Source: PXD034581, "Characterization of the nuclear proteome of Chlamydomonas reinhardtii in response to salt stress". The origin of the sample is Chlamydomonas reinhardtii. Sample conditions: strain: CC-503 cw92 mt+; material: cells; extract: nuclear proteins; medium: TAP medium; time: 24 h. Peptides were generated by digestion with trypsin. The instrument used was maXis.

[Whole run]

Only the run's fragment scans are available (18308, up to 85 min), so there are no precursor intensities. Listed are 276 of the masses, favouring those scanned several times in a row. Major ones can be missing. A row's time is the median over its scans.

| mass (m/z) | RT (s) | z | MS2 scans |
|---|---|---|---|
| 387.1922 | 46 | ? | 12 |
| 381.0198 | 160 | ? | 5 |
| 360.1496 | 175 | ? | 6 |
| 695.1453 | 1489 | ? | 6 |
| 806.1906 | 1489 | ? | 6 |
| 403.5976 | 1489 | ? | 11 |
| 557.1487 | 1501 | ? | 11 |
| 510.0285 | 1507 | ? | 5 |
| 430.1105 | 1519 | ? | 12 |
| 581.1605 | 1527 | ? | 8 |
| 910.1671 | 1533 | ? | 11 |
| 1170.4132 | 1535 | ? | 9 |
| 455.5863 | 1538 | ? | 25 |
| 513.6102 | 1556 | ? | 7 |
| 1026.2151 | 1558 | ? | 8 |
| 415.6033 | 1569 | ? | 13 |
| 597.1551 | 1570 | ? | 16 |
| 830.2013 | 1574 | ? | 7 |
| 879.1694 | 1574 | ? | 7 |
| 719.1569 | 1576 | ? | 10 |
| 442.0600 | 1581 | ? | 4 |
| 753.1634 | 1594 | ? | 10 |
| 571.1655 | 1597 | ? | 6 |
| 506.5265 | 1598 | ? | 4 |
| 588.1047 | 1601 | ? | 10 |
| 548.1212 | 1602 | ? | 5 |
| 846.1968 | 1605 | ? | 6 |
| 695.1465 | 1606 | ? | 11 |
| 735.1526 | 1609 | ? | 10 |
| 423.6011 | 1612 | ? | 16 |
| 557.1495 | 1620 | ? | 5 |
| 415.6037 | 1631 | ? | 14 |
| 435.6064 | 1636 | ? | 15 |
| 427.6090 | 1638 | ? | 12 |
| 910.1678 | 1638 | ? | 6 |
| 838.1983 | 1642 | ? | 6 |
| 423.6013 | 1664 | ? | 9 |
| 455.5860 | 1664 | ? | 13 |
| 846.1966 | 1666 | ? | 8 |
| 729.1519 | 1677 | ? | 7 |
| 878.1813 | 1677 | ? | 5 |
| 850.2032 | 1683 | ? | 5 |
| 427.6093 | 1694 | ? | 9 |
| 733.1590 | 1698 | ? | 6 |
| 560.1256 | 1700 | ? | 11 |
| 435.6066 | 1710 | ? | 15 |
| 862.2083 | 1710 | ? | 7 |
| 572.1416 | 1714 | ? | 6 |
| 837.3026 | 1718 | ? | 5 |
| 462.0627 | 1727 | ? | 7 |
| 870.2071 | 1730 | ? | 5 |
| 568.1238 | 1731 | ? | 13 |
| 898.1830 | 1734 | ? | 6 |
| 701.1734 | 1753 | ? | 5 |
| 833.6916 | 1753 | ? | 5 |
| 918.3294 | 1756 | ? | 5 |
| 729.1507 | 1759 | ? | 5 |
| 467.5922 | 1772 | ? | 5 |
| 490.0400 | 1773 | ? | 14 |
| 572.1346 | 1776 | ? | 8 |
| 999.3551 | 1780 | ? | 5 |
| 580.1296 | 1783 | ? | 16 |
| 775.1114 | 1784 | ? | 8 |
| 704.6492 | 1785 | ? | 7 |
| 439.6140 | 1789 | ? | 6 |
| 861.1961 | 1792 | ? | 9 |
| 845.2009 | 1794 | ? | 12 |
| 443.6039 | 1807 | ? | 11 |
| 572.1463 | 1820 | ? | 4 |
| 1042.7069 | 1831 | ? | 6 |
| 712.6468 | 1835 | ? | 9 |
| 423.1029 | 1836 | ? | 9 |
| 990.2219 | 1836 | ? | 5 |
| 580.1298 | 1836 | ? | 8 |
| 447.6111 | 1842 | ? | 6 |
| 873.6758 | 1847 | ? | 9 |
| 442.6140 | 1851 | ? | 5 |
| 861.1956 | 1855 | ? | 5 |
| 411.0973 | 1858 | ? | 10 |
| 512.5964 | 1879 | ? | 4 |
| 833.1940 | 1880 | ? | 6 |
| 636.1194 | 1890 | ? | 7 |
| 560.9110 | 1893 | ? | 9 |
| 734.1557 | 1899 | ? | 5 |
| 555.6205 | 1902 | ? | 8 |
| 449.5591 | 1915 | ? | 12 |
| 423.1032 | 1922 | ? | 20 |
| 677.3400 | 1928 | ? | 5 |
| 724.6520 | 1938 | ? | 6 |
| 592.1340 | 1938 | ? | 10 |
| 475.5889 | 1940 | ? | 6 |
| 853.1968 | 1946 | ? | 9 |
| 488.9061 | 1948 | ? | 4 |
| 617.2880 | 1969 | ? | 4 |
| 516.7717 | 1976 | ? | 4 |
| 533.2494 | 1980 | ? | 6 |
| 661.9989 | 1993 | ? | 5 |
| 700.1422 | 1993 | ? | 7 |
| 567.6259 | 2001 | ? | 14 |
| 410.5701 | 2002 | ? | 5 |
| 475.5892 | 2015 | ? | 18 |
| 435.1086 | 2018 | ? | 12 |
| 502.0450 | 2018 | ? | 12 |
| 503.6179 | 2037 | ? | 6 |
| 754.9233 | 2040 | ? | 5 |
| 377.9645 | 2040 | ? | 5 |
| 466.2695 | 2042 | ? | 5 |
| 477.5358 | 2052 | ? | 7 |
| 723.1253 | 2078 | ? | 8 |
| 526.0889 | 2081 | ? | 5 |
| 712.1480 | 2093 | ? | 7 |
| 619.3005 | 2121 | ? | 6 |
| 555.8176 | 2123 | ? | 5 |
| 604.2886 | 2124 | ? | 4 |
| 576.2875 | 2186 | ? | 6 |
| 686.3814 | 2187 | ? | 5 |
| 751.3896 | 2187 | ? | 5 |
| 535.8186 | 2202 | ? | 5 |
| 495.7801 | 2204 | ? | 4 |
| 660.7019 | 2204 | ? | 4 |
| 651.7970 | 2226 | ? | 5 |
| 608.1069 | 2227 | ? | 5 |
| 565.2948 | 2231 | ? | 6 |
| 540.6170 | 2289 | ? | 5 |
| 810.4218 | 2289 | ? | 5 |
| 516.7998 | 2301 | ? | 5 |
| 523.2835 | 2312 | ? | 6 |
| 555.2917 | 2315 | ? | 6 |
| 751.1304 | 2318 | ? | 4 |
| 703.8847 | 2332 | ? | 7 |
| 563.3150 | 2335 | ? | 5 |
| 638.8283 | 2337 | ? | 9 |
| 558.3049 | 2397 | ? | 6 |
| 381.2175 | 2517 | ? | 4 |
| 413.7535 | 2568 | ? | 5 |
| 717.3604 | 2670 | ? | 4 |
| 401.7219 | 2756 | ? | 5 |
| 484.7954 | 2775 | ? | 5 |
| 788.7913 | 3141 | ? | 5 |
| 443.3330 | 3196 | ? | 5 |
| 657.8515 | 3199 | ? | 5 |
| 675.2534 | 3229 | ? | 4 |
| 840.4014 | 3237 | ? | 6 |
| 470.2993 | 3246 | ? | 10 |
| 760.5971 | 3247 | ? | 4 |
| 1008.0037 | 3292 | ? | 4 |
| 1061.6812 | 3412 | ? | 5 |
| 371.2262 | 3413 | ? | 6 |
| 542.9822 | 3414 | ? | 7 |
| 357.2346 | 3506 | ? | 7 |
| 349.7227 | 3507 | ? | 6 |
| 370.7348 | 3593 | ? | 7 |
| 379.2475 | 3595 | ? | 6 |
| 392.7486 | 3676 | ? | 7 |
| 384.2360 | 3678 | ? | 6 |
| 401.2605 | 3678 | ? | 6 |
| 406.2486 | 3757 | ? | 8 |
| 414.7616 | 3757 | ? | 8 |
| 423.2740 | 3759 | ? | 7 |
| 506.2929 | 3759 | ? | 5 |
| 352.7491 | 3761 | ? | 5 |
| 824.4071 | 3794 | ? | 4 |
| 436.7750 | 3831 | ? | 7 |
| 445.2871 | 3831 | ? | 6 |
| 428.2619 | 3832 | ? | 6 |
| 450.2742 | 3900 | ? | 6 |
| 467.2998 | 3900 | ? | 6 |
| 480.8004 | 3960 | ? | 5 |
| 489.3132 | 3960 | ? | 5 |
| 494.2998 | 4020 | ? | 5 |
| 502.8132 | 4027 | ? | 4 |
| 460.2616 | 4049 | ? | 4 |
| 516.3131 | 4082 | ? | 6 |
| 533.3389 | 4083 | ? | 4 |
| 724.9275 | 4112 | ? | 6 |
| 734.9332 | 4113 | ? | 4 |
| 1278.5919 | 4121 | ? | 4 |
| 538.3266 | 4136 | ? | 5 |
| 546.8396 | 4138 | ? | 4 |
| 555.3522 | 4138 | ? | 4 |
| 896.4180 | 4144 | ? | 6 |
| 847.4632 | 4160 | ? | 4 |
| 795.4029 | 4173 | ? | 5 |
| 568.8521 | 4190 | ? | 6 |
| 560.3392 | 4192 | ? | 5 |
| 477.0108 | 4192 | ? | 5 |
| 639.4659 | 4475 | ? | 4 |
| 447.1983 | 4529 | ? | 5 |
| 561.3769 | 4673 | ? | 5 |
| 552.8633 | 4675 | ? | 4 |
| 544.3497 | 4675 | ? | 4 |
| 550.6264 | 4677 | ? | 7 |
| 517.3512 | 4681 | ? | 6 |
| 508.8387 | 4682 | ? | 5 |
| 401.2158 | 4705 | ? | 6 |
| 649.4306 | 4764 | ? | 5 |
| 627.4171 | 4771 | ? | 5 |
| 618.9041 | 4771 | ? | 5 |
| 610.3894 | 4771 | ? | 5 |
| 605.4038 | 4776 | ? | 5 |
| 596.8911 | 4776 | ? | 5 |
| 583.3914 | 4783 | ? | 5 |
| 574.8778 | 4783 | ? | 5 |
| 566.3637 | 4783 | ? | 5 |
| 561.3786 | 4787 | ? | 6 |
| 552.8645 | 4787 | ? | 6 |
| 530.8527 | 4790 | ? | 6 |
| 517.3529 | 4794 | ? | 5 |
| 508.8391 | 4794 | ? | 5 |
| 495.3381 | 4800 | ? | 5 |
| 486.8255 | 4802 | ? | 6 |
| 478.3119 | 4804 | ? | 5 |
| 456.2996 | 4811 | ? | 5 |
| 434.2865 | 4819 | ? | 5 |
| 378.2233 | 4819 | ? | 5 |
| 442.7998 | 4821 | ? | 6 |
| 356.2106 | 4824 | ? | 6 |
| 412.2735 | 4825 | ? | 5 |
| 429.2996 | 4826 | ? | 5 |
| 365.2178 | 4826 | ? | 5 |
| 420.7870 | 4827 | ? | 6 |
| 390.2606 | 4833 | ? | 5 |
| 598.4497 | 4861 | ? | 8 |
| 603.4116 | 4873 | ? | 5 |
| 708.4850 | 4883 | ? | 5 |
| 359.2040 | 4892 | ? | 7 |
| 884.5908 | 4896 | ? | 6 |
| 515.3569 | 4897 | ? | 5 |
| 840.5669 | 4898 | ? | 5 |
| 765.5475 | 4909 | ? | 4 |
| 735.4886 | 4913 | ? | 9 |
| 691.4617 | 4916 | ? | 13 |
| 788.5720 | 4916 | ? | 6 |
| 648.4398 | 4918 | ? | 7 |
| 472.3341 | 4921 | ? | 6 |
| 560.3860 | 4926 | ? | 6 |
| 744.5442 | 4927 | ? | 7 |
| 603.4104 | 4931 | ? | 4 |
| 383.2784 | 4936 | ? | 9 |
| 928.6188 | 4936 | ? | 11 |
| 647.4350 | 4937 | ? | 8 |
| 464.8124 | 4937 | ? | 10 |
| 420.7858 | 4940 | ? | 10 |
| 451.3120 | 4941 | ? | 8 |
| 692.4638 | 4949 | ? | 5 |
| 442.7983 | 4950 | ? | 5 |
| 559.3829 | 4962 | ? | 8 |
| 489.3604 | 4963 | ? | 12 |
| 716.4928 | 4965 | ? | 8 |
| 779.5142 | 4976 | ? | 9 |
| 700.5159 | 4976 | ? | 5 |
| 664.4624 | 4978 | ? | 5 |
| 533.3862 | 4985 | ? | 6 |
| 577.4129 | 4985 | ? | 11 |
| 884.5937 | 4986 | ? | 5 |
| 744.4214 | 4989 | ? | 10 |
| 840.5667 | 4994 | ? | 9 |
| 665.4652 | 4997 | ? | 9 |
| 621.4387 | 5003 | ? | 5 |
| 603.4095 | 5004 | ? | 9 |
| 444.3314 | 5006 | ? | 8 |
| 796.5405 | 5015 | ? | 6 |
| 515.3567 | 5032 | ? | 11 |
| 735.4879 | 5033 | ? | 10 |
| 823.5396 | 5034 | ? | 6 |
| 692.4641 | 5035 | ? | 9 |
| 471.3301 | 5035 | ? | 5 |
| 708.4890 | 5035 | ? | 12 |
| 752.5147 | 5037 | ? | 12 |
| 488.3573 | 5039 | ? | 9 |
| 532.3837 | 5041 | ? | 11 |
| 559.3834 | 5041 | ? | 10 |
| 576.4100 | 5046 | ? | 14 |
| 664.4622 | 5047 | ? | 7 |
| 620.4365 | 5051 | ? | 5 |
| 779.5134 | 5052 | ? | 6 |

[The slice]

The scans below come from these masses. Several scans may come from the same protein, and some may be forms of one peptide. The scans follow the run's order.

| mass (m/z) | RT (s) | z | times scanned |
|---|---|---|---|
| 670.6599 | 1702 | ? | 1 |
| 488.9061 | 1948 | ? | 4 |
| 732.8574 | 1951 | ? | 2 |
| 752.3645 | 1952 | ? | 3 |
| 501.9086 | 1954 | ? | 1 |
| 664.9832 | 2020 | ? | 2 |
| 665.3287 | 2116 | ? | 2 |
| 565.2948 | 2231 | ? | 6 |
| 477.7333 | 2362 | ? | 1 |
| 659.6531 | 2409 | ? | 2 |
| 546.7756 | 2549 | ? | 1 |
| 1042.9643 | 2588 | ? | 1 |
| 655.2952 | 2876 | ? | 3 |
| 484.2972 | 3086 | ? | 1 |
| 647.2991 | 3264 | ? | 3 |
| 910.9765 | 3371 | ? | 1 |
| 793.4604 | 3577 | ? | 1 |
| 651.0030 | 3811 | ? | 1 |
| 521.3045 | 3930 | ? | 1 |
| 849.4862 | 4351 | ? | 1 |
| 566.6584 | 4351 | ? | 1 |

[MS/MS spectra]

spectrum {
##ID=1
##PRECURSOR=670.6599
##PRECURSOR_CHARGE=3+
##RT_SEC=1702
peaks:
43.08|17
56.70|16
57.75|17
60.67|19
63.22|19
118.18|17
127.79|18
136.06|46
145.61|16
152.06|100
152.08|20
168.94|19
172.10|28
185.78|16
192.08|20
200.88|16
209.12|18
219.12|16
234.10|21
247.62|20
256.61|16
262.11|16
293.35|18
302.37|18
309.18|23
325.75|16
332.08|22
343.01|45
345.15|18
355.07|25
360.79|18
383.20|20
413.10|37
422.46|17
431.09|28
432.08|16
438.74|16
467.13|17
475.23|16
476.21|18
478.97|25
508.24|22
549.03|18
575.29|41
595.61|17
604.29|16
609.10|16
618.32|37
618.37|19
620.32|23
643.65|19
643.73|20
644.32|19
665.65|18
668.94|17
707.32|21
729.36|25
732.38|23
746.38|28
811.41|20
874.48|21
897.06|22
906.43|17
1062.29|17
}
Rank 1: QAYKTDPANM[+15.9949]KQEAATAR 60%
Source protein: Uncharacterized protein (CHLRE_02g095146v5, A8JEG6), if the peptide is right
Annotated peaks:
b3-H2O 345.15
b5-NH3 575.29
y6 618.32
b6 707.32
y7-NH3 729.36
y7 746.38
y8 874.48

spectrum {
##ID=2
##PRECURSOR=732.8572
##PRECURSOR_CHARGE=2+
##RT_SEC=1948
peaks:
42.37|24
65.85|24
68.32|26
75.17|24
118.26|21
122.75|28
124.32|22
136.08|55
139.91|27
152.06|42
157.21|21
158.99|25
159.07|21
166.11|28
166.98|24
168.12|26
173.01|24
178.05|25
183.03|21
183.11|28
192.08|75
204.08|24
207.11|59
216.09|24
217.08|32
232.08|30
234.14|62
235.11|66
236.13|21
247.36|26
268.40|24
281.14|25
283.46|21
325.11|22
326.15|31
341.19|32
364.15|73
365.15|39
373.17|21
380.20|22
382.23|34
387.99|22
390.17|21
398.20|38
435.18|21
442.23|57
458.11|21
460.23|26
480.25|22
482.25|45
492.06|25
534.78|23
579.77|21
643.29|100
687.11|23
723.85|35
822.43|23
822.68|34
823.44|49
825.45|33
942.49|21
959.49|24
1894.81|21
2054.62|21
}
Rank 1: AYEAAHPDKTFSK 99%
Source protein: Uncharacterized protein (CHLRE_02g095146v5, A8JEG6)
Annotated peaks:
Y immonium 136.08
a2 207.11
y2 234.14
b2 235.11
b3 364.15
internal PDKT 442.23
y8(2+) 480.25
y4 482.25
b6 643.29
precursor-H2O(2+) 723.85
y7 822.43
y8 959.49

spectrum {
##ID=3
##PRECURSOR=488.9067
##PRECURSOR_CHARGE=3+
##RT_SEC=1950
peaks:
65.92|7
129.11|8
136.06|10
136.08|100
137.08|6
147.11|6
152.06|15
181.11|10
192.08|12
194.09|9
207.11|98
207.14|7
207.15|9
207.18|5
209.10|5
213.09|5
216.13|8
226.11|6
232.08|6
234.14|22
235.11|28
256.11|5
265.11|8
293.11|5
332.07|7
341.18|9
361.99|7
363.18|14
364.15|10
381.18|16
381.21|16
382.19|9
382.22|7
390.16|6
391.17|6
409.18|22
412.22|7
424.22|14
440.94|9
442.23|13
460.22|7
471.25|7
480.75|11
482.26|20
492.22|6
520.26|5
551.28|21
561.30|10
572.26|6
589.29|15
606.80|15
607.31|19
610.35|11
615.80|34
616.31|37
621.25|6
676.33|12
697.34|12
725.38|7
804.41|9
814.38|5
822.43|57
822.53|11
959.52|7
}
The same neutral mass as scan 2, in a different charge state and at about the same time. The peaks in common include that scan's b2, b3, y2, y4 and y7.
Rank 1: AYEAAHPDKTFSK 99%
Source protein: Uncharacterized protein (CHLRE_02g095146v5, A8JEG6)
Annotated peaks:
Y immonium 136.08
y1 147.11
a2 207.11
internal AH 209.10
y2-H2O 216.13
y2 234.14
b2 235.11
internal PDK 341.18
b3 364.15
y3 381.21
y8-H2O(2+) 471.25
y4 482.26
b9(2+) 492.22
y10(2+) 551.28
y11-H2O(2+) 606.80
y11-NH3(2+) 607.31
y5 610.35
y11(2+) 615.80
y11(2+) 13C 616.31
internal PDKTFS 676.33
y12(2+) 697.34
y6 725.38
y7-H2O 804.41
y7 822.43

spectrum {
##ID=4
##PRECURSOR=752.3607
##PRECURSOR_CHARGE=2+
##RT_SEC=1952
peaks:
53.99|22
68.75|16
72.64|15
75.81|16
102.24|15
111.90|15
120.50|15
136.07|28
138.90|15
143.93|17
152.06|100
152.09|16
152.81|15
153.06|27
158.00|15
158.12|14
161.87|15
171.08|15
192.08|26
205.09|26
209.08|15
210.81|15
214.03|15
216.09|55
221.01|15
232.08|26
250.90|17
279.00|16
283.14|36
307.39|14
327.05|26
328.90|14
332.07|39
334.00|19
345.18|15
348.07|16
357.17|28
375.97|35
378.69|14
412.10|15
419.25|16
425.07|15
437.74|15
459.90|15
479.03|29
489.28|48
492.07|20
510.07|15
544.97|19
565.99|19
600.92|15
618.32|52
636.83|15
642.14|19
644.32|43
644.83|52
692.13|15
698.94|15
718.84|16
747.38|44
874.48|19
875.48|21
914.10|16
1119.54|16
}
Rank 1: TDPANMKQEAATAR 90%
Source protein: Uncharacterized protein (CHLRE_02g095146v5, A8JEG6)
Annotated peaks:
y8(2+) 437.74
y5 489.28
y6 618.32
y12(2+) 644.32
y12(2+) 13C 644.83
y8 874.48
y10 1119.54

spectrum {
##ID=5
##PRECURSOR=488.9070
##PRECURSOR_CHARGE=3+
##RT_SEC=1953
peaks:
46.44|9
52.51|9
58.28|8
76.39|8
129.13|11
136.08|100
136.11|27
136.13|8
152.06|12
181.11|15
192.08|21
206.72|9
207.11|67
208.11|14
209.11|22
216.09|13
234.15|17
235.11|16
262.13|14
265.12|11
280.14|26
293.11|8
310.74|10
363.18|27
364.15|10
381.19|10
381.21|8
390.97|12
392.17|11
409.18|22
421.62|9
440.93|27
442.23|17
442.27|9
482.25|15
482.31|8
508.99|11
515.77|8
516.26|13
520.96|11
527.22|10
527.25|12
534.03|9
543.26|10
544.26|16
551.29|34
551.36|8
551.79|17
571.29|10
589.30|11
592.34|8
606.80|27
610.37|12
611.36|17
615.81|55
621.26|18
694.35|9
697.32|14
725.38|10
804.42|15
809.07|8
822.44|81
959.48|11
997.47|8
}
Same neutral mass as scan 2, at another charge and at about the same time. Shared peaks include that scan's b2, b3, y2, y7 and y8.
Rank 1: AYEAAHPDKTFSK 99%
Source protein: Uncharacterized protein (CHLRE_02g095146v5, A8JEG6)
Annotated peaks:
Y immonium 136.08
a2 207.11
y2 234.15
b2 235.11
internal AAH 280.14
internal YE 293.11
b3 364.15
y3 381.21
internal EAAH 409.18
internal PDKT 442.23
y9(2+) 515.77
y10(2+) 551.29
internal PDKTF 589.30
y5-H2O 592.34
y11-H2O(2+) 606.80
y5 610.37
y11(2+) 615.81
y6 725.38
y7-H2O 804.42
y7 822.44
y8 959.48

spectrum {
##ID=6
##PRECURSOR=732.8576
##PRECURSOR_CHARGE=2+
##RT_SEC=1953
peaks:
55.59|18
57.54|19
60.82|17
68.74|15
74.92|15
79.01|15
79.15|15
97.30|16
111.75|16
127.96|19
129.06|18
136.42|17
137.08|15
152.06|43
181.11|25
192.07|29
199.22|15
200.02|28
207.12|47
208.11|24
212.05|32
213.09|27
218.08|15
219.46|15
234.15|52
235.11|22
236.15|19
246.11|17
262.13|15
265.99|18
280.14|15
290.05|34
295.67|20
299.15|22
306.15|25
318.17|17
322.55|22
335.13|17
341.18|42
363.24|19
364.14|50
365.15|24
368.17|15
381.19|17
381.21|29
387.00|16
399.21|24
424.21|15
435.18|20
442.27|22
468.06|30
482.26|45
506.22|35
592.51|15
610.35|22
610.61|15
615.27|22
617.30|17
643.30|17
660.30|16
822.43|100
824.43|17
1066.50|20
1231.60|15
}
Same precursor as scan 2 and at about the same time. The peaks in common include that scan's b2, b3, b6, y2, y4 and y7.
Rank 1: AYEAAHPDKTFSK 99%
Source protein: Uncharacterized protein (CHLRE_02g095146v5, A8JEG6)
Annotated peaks:
a2 207.12
y2 234.15
b2 235.11
internal AAH 280.14
b3 364.14
y3 381.21
b4 435.18
y4 482.26
b5 506.22
y5 610.35
b6 643.30
y7 822.43
b10-H2O 1066.50

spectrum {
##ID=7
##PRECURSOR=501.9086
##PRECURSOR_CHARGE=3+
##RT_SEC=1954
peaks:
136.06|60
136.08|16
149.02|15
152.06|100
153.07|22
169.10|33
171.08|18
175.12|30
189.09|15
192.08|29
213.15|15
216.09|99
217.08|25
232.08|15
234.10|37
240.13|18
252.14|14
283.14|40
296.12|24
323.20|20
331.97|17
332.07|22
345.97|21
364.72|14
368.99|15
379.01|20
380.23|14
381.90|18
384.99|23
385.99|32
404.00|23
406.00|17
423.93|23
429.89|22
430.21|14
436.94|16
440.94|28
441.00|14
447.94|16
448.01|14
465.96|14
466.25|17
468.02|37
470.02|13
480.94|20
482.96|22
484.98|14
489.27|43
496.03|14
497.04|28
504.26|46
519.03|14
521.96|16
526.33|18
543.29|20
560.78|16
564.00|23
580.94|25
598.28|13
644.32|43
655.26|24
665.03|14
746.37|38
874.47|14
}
The same neutral mass as scan 4, in a different charge state and at about the same time. Recurring here: scan 4's y5, y8 and y12(2+).
Rank 1: TDPANMKQEAATAR 90%
Source protein: Uncharacterized protein (CHLRE_02g095146v5, A8JEG6)
Annotated peaks:
y1 175.12
a2 189.09
b2 217.08
y5 489.27
y12(2+) 644.32
y7 746.37
y8 874.47

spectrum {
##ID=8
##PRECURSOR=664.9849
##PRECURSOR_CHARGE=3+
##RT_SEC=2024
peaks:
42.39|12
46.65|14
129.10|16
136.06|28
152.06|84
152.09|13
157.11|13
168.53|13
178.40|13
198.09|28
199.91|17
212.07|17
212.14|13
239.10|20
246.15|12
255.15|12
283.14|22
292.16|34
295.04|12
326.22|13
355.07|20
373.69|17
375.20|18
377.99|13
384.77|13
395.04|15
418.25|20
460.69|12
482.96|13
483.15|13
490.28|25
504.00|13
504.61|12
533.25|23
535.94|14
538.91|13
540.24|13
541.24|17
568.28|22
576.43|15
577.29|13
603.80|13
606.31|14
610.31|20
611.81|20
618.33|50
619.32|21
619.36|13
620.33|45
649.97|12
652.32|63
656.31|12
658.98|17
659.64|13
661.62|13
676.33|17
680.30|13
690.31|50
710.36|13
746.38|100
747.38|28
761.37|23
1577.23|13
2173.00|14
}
Rank 1: [-17.0265]-QAYKTDPANM[+15.9949]KQEAATAR 90%
Source protein: Uncharacterized protein (CHLRE_02g095146v5, A8JEG6)
Annotated peaks:
y2 246.15
y7(2+) 373.69
y4 418.25
y10(2+) 568.28
y11(2+) 603.80
y6 618.33
y12-CH4SO(2+) 620.33
y12(2+) 652.32
precursor-H2O(3+) 658.98
b6 690.31
y7 746.38

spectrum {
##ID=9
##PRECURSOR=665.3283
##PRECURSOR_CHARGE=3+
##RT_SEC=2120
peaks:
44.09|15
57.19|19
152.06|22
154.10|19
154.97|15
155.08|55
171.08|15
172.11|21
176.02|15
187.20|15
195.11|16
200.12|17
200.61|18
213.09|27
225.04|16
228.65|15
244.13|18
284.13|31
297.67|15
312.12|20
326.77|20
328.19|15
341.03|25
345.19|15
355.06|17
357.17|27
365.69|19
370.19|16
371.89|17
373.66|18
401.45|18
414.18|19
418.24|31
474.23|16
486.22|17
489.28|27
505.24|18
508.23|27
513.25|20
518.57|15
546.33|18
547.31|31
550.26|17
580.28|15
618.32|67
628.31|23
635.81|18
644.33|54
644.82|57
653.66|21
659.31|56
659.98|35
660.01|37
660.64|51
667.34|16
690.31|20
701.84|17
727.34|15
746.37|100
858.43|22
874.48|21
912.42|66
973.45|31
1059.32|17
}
Against scan 4, the neutral mass is about 490.26 Da heavier. Recurring here: scan 4's y5, y6, y8 and y12(2+).
Rank 1: QAYKTDPANMKQEAATAR 90%
Source protein: Uncharacterized protein (CHLRE_02g095146v5, A8JEG6)
Annotated peaks:
a2 172.11
internal PANM 414.18
y4 418.24
b4-NH3 474.23
y5 489.28
y6 618.32
y12-NH3(2+) 635.81
y12(2+) 644.33
y12(2+) 13C 644.82
b6-NH3 690.31
y13(2+) 701.84
y7 746.37
y8 874.48

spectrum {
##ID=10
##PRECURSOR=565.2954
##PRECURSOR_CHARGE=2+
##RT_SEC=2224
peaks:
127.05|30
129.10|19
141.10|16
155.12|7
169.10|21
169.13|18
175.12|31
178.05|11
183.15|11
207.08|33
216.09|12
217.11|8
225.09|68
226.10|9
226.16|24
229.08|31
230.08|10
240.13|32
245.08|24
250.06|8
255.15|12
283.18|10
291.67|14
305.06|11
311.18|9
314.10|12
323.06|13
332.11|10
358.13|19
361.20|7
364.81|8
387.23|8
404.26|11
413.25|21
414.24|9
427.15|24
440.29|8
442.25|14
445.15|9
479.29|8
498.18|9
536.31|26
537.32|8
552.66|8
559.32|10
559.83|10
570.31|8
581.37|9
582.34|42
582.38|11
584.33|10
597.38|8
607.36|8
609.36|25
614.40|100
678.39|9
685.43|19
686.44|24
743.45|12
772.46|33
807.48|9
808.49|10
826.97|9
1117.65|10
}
Rank 1: [+42.0106]-ADESAPLTKR 99%
Source protein: Uncharacterized protein (CHLRE_02g095146v5, A8JEG6)
Annotated peaks:
y1 175.12
b2 229.08
b3 358.13
y3-NH3 387.23
y3 404.26
b4-H2O 427.15
internal PLTK 440.29
y8-H2O(2+) 442.25
b5-H2O 498.18
y5-NH3 597.38
y5 614.40
y6 685.43
y7 772.46

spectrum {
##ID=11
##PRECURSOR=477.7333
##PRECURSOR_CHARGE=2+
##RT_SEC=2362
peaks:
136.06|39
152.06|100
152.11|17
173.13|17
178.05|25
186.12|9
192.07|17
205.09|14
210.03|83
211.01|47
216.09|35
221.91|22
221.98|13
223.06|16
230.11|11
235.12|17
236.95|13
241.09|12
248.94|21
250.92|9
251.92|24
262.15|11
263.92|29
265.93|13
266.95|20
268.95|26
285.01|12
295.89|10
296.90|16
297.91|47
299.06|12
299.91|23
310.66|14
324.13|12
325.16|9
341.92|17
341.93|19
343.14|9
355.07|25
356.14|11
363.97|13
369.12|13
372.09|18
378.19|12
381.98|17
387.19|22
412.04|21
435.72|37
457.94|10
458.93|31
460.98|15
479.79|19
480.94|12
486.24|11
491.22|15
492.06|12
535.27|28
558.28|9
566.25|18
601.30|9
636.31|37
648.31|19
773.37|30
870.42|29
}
Rank 1: unidentified

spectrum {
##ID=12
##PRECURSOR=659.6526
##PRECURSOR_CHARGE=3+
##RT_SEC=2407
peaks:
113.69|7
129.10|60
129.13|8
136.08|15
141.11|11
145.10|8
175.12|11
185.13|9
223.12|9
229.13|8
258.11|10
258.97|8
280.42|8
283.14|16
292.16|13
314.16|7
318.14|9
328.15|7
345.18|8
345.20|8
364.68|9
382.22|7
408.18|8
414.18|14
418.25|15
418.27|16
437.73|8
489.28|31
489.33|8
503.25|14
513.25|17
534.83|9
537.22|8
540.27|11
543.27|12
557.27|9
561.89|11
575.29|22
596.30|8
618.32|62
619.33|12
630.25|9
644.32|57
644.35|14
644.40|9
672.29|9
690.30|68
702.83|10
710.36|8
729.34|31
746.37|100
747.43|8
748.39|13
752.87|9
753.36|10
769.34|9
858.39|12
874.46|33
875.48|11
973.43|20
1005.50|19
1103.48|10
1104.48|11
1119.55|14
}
Compared with scan 8, the neutral mass is about 16.00 Da lighter. The peaks in common include that scan's b6, y4, y6 and y7. Moved by the same mass, divided by the ion's charge: scan 8's y12(2+) to 644.32.
Rank 1: [-17.0265]-QAYKTDPANMKQEAATAR 99%
Source protein: Uncharacterized protein (CHLRE_02g095146v5, A8JEG6)
Annotated peaks:
Y immonium 136.08
y1 175.12
y2-NH3 229.13
internal PAN 283.14
internal YK 292.16
a3 318.14
internal KTD 345.18
y7-H2O(2+) 364.68
internal PANM 414.18
y4 418.25
y8(2+) 437.73
y5 489.28
y9(2+) 503.25
b5-H2O 557.27
b5 575.29
y6 618.32
y12(2+) 644.32
b6-H2O 672.29
b6 690.30
y7-NH3 729.34
y7 746.37
b7-H2O 769.34
b8 858.39
y8 874.46
y9 1005.50
b10 1103.48
b10 13C 1104.48
y10 1119.55

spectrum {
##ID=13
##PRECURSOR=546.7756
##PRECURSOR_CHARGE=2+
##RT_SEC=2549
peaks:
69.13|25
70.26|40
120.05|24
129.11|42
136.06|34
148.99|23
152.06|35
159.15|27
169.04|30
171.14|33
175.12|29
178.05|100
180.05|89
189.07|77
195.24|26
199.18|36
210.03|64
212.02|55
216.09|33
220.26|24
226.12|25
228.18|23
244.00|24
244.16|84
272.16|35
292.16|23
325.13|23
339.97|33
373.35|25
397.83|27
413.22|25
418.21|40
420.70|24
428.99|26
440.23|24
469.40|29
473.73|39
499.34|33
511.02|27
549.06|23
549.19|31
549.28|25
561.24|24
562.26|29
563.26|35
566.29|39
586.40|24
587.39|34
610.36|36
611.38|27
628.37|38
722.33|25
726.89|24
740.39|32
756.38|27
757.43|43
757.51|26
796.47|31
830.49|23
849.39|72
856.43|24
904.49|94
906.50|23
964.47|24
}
Rank 1: GMFEERVPK 99%
Source protein: Large ribosomal subunit protein uL15/eL18 domain-containing protein (CHLRE_14g612450v5, A0A2K3CXF2)
Annotated peaks:
b2 189.07
y2 244.16
b8(2+) 473.73
y4 499.34
internal FEER 562.26
y5-H2O 610.36
y5 628.37
y6-NH3 740.39
y6 757.43
b7 849.39
y7 904.49

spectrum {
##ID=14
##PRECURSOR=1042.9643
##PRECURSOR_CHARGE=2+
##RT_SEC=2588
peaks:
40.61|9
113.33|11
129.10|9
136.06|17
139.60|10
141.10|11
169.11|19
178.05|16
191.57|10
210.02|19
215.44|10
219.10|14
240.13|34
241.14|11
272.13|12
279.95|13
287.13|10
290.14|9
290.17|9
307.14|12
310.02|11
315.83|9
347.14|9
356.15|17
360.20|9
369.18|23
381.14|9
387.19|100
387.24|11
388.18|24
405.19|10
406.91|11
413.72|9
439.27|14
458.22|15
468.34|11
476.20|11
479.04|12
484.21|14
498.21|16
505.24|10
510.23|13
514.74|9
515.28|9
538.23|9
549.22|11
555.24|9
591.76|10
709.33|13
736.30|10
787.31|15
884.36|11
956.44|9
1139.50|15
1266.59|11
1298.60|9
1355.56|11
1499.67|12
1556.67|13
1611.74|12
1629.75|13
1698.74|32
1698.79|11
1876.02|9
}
Rank 1: GSKPAAEDAEAEAAAEEAPAAE 90%
Source protein: Chromatin target of PRMT1 protein C-terminal domain-containing protein (CHLRE_13g577900v5, A8HTG7)
Annotated peaks:
y2 219.10
internal PAA 240.13
y3 290.14
y4-H2O 369.18
y4 387.19
y5 458.22
internal PAAED 484.21
b11-H2O(2+) 505.24
internal PAAEDA 555.24
b10 956.44
b12-NH3 1139.50
b14 1298.60
b18 1698.74

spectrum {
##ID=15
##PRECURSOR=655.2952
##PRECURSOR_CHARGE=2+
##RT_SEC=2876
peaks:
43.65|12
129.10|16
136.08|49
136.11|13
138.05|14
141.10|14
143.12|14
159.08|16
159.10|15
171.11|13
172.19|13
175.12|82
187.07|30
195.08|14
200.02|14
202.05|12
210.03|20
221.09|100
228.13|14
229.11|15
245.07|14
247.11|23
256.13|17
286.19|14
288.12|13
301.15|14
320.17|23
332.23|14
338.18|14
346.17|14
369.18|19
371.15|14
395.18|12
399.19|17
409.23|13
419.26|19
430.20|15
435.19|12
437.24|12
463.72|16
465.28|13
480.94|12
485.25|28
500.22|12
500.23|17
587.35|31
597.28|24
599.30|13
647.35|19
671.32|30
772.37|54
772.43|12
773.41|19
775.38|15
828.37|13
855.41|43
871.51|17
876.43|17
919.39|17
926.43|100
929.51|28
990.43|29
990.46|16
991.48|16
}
Rank 1: YGVAM[+15.9949]TGEFYR 99%
Source protein: Uncharacterized protein (CHLRE_02g095146v5, A8JEG6)
Annotated peaks:
Y immonium 136.08
y1 175.12
b2 221.09
internal GVA 228.13
b3 320.17
internal TGEF 435.19
y3 485.25
y5 671.32
y6 772.37
y7 919.39
y8-CH4SO 926.43
y8 990.43

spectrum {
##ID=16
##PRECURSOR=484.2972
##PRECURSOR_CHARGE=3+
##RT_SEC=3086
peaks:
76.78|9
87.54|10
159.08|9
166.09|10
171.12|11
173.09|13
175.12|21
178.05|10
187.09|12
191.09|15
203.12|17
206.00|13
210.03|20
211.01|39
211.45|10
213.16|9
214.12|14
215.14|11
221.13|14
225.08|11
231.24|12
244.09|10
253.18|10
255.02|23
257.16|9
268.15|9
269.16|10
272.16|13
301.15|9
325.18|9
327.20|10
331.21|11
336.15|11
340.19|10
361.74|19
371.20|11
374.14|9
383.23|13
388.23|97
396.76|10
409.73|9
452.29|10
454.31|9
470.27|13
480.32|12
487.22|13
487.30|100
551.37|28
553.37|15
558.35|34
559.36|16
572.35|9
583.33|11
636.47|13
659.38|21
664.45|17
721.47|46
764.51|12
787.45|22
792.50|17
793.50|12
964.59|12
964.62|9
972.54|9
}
Rank 1: IRPIALGATAVGGVR 99%
Source protein: Uncharacterized protein (CHLRE_17g708750v5, A0A2K3CPG2)
Annotated peaks:
internal AT 173.09
y1 175.12
y2-NH3 257.16
internal TAV 272.16
internal GATA 301.15
y3 331.21
y4-NH3 371.20
y4 388.23
b8(2+) 396.76
y5-NH3 470.27
b4 480.32
y5 487.30
b5 551.37
y6 558.35
y7 659.38
b6 664.45
b7 721.47
a8 764.51
y9 787.45
b8 792.50
b10 964.59

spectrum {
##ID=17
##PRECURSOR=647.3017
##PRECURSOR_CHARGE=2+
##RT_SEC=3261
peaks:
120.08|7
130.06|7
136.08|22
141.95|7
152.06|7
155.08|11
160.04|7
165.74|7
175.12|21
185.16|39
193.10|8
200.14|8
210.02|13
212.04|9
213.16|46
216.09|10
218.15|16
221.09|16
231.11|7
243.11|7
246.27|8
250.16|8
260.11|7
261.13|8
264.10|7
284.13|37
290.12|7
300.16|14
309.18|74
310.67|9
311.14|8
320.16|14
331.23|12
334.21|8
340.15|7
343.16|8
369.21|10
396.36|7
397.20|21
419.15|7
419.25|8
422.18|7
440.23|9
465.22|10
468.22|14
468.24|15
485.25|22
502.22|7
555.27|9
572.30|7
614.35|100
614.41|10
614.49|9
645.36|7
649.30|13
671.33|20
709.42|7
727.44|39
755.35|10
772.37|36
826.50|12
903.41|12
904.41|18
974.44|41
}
Relative to scan 15, this peptide measures about 15.99 Da lighter. Recurring here: scan 15's b2, b3, y1, y3 and y6. Moved by the same mass: scan 15's y7 to 903.41, y8 to 974.44.
Rank 1: YGVAMTGEFYR 90%
Source protein: Uncharacterized protein (CHLRE_02g095146v5, A8JEG6)
Annotated peaks:
F immonium 120.08
Y immonium 136.08
y1 175.12
a2 193.10
b2 221.09
b3 320.16
y3-NH3 468.22
y3 485.25
y6 772.37
y7 903.41
y8 974.44

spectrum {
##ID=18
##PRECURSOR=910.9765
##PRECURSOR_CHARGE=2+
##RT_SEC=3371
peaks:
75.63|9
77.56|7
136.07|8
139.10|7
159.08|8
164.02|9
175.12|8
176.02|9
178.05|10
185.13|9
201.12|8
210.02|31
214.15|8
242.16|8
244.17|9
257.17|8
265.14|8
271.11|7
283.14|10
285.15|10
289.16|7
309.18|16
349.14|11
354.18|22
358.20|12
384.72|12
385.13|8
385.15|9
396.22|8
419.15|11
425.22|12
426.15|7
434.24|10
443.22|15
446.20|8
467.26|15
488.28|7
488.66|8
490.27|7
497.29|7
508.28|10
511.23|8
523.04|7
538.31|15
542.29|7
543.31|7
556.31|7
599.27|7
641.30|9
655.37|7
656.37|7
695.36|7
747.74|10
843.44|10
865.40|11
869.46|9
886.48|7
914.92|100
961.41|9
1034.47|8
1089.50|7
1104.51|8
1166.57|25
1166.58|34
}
Rank 1: SAAAALAVPEAPLPGTDGGR 90%
Source protein: Uncharacterized protein (CHLRE_06g284300v5, A0A2K3DPZ9)
Annotated peaks:
b2 159.08
y1 175.12
b4-H2O 283.14
y3 289.16
b5-H2O 354.18
b6-H2O 467.26
b7 556.31
y7-H2O 641.30
b8 655.37
y9 869.46
y12 1166.58

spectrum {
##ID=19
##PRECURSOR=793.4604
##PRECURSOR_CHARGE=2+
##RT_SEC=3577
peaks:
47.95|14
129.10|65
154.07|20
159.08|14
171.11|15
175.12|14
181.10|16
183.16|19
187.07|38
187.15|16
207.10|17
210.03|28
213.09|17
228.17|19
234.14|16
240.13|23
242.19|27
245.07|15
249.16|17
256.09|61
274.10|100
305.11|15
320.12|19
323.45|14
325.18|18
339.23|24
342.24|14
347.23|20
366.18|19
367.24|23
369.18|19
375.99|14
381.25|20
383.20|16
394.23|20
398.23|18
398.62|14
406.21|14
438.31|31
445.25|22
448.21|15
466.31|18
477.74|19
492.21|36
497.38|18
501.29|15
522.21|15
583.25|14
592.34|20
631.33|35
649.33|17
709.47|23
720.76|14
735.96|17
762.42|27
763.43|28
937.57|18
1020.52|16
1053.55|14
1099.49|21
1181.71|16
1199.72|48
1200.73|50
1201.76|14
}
Rank 1: DASLPLKVLGTGSLSK 99%
Source protein: Large ribosomal subunit protein uL15/eL18 domain-containing protein (CHLRE_14g612450v5, A0A2K3CXF2)
Annotated peaks:
y1-H2O 129.10
a2 159.08
b2 187.07
y2 234.14
b3-H2O 256.09
b3 274.10
y3 347.23
b4-H2O 369.18
internal PLKV 438.31
y6 592.34
y7-H2O 631.33
y15(2+) 735.96
b9 937.57
y12-H2O 1181.71
y12 1199.72
y12 13C 1200.73

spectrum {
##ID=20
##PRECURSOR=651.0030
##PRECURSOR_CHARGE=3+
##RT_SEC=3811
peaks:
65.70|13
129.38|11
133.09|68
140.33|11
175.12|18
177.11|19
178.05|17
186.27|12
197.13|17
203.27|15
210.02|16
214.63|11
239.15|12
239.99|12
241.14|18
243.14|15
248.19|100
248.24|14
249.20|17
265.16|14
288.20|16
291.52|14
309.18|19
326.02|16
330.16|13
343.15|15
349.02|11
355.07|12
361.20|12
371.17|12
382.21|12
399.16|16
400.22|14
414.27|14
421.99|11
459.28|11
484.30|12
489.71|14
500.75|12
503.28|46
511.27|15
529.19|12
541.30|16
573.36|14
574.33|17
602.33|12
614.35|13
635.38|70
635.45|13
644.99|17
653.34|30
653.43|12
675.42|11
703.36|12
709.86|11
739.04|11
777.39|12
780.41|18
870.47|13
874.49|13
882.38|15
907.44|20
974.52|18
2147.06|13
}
Rank 1: KALDMFAEATGLEASQLR 90%
Source protein: Uncharacterized protein (CHLRE_10g424250v5, A8ICC1)
Annotated peaks:
y1 175.12
y4-H2O(2+) 243.14
y2 288.20
y7-NH3(2+) 400.22
y4 503.28
y5 574.33
precursor-H2O(3+) 644.99
y6 703.36
b7 777.39
y9 974.52

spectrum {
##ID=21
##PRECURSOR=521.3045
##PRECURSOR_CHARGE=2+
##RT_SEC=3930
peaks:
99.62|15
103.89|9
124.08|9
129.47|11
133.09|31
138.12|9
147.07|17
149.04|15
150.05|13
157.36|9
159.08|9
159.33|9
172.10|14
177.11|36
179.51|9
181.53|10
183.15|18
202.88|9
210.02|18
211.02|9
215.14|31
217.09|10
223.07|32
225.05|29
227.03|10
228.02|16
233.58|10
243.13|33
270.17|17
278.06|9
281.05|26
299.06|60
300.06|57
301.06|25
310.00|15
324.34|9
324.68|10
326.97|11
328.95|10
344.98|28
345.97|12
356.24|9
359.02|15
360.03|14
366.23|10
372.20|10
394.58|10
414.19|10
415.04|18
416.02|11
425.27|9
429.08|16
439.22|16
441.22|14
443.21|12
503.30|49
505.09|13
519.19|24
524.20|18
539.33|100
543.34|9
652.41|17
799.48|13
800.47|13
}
Rank 1: ELFLPLGPR 40%
Source protein: SH3 domain-containing protein (CHLRE_08g384864v5, A0A2K3DIC3), if the peptide is right
Annotated peaks:
a2 215.14
b2 243.13
y5(2+) 270.17
y5 539.33
y6 652.41
y7 799.48

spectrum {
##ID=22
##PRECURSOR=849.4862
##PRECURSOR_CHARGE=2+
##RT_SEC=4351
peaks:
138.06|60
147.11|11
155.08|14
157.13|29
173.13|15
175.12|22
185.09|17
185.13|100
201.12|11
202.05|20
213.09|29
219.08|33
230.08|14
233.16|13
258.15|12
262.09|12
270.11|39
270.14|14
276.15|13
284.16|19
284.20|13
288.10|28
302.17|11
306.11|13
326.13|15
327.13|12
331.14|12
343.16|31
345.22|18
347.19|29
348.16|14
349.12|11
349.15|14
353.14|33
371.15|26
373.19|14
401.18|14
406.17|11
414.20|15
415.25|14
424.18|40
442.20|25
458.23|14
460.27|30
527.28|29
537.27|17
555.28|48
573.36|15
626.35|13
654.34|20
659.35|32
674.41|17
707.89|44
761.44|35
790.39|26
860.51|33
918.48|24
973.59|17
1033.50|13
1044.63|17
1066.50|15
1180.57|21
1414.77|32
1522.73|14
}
Rank 1: LAVPDGTALVSTLLAEK 99%
Source protein: Uncharacterized protein (CHLRE_02g095146v5, A8JEG6)
Annotated peaks:
y1 147.11
a2 157.13
b2 185.13
y2-H2O 258.15
internal PDG 270.11
y2 276.15
internal STL-H2O 284.16
b3 284.20
internal STL 302.17
y3 347.19
internal PDGT 371.15
internal STLL 415.25
y4 460.27
internal PDGTAL 555.28
y5 573.36
a7 626.35
b7 654.34
y6 674.41
y14(2+) 707.89
y7 761.44
y8 860.51
y9 973.59
y10 1044.63
y14 1414.77

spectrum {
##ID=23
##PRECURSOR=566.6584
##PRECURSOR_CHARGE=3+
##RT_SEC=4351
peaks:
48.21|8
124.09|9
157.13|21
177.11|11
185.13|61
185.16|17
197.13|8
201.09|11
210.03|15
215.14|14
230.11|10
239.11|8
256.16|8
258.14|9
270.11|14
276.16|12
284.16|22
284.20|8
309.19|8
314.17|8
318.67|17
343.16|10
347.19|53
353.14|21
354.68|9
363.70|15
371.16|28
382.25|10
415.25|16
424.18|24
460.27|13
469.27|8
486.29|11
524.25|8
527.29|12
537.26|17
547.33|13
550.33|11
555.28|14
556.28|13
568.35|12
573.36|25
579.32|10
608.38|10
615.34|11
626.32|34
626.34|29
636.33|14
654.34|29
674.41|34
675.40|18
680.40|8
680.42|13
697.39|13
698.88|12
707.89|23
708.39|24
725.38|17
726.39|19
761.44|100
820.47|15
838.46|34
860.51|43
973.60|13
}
Same neutral mass as scan 22, at another charge and at about the same time. Shared peaks include scan 22's y3, y4, y5, y6, y7, y8, y9 and y14(2+).
Rank 1: LAVPDGTALVSTLLAEK 99%
Source protein: Uncharacterized protein (CHLRE_02g095146v5, A8JEG6)
Annotated peaks:
a2 157.13
b2 185.13
internal AE 201.09
internal GTA 230.11
y2-H2O 258.14
internal PDG 270.11
y2 276.16
b3 284.20
y3 347.19
internal PDGT 371.16
internal STLL 415.25
y4 460.27
y5 573.36
b7-H2O 636.33
b7 654.34
y6 674.41
y14-H2O(2+) 698.88
y14(2+) 707.89
y14(2+) 13C 708.39
b8 725.38
y7 761.44
b9-H2O 820.47
b9 838.46
y8 860.51
y9 973.60

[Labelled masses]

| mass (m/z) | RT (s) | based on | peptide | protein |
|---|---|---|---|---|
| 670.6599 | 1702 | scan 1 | QAYKTDPANM[+15.9949]KQEAATAR (uncertain) | Uncharacterized protein (A8JEG6), if the peptide is right |
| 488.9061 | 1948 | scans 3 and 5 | AYEAAHPDKTFSK | Uncharacterized protein (A8JEG6) |
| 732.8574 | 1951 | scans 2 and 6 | AYEAAHPDKTFSK | Uncharacterized protein (A8JEG6) |
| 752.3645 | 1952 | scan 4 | TDPANMKQEAATAR | Uncharacterized protein (A8JEG6) |
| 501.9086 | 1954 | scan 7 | TDPANMKQEAATAR | Uncharacterized protein (A8JEG6) |
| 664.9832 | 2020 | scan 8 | [-17.0265]-QAYKTDPANM[+15.9949]KQEAATAR | Uncharacterized protein (A8JEG6) |
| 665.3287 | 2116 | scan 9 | QAYKTDPANMKQEAATAR | Uncharacterized protein (A8JEG6) |
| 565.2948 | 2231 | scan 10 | [+42.0106]-ADESAPLTKR | Uncharacterized protein (A8JEG6) |
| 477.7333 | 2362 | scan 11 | unknown | - |
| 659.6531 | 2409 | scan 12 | [-17.0265]-QAYKTDPANMKQEAATAR | Uncharacterized protein (A8JEG6) |
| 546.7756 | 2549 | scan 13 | GMFEERVPK | Large ribosomal subunit protein uL15/eL18 domain-containing protein (A0A2K3CXF2) |
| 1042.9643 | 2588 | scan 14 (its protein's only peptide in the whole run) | GSKPAAEDAEAEAAAEEAPAAE | Chromatin target of PRMT1 protein C-terminal domain-containing protein (A8HTG7) (rests on one peptide) |
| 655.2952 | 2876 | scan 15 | YGVAM[+15.9949]TGEFYR | Uncharacterized protein (A8JEG6) |
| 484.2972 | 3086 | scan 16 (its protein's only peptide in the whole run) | IRPIALGATAVGGVR | Uncharacterized protein (A0A2K3CPG2) (rests on one peptide) |
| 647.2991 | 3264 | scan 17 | YGVAMTGEFYR | Uncharacterized protein (A8JEG6) |
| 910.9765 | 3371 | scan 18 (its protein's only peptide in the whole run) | SAAAALAVPEAPLPGTDGGR | Uncharacterized protein (A0A2K3DPZ9) (rests on one peptide) |
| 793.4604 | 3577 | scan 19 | DASLPLKVLGTGSLSK | Large ribosomal subunit protein uL15/eL18 domain-containing protein (A0A2K3CXF2) |
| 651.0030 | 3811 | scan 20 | KALDMFAEATGLEASQLR | Uncharacterized protein (A8ICC1) |
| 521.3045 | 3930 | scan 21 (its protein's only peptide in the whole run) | ELFLPLGPR (only a guess) | SH3 domain-containing protein (A0A2K3DIC3), if the peptide is right (rests on one peptide) |
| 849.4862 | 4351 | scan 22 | LAVPDGTALVSTLLAEK | Uncharacterized protein (A8JEG6) |
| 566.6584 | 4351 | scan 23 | LAVPDGTALVSTLLAEK | Uncharacterized protein (A8JEG6) |

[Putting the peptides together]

- Scans 2, 3, 4, 5, 6, 7, 8, 9, 10, 12, 15, 17, 22 and 23: 6 peptides of Uncharacterized protein (CHLRE_02g095146v5, A8JEG6). These scans cover residues 2-11, 41-57, 120-130, 166-178 and 186-203 of its 285 residues. Scan 1 may belong here too.
- Scans 13 and 19: 2 peptides of Large ribosomal subunit protein uL15/eL18 domain-containing protein (CHLRE_14g612450v5, A0A2K3CXF2). These scans cover residues 143-158 and 226-234 of its 246 residues.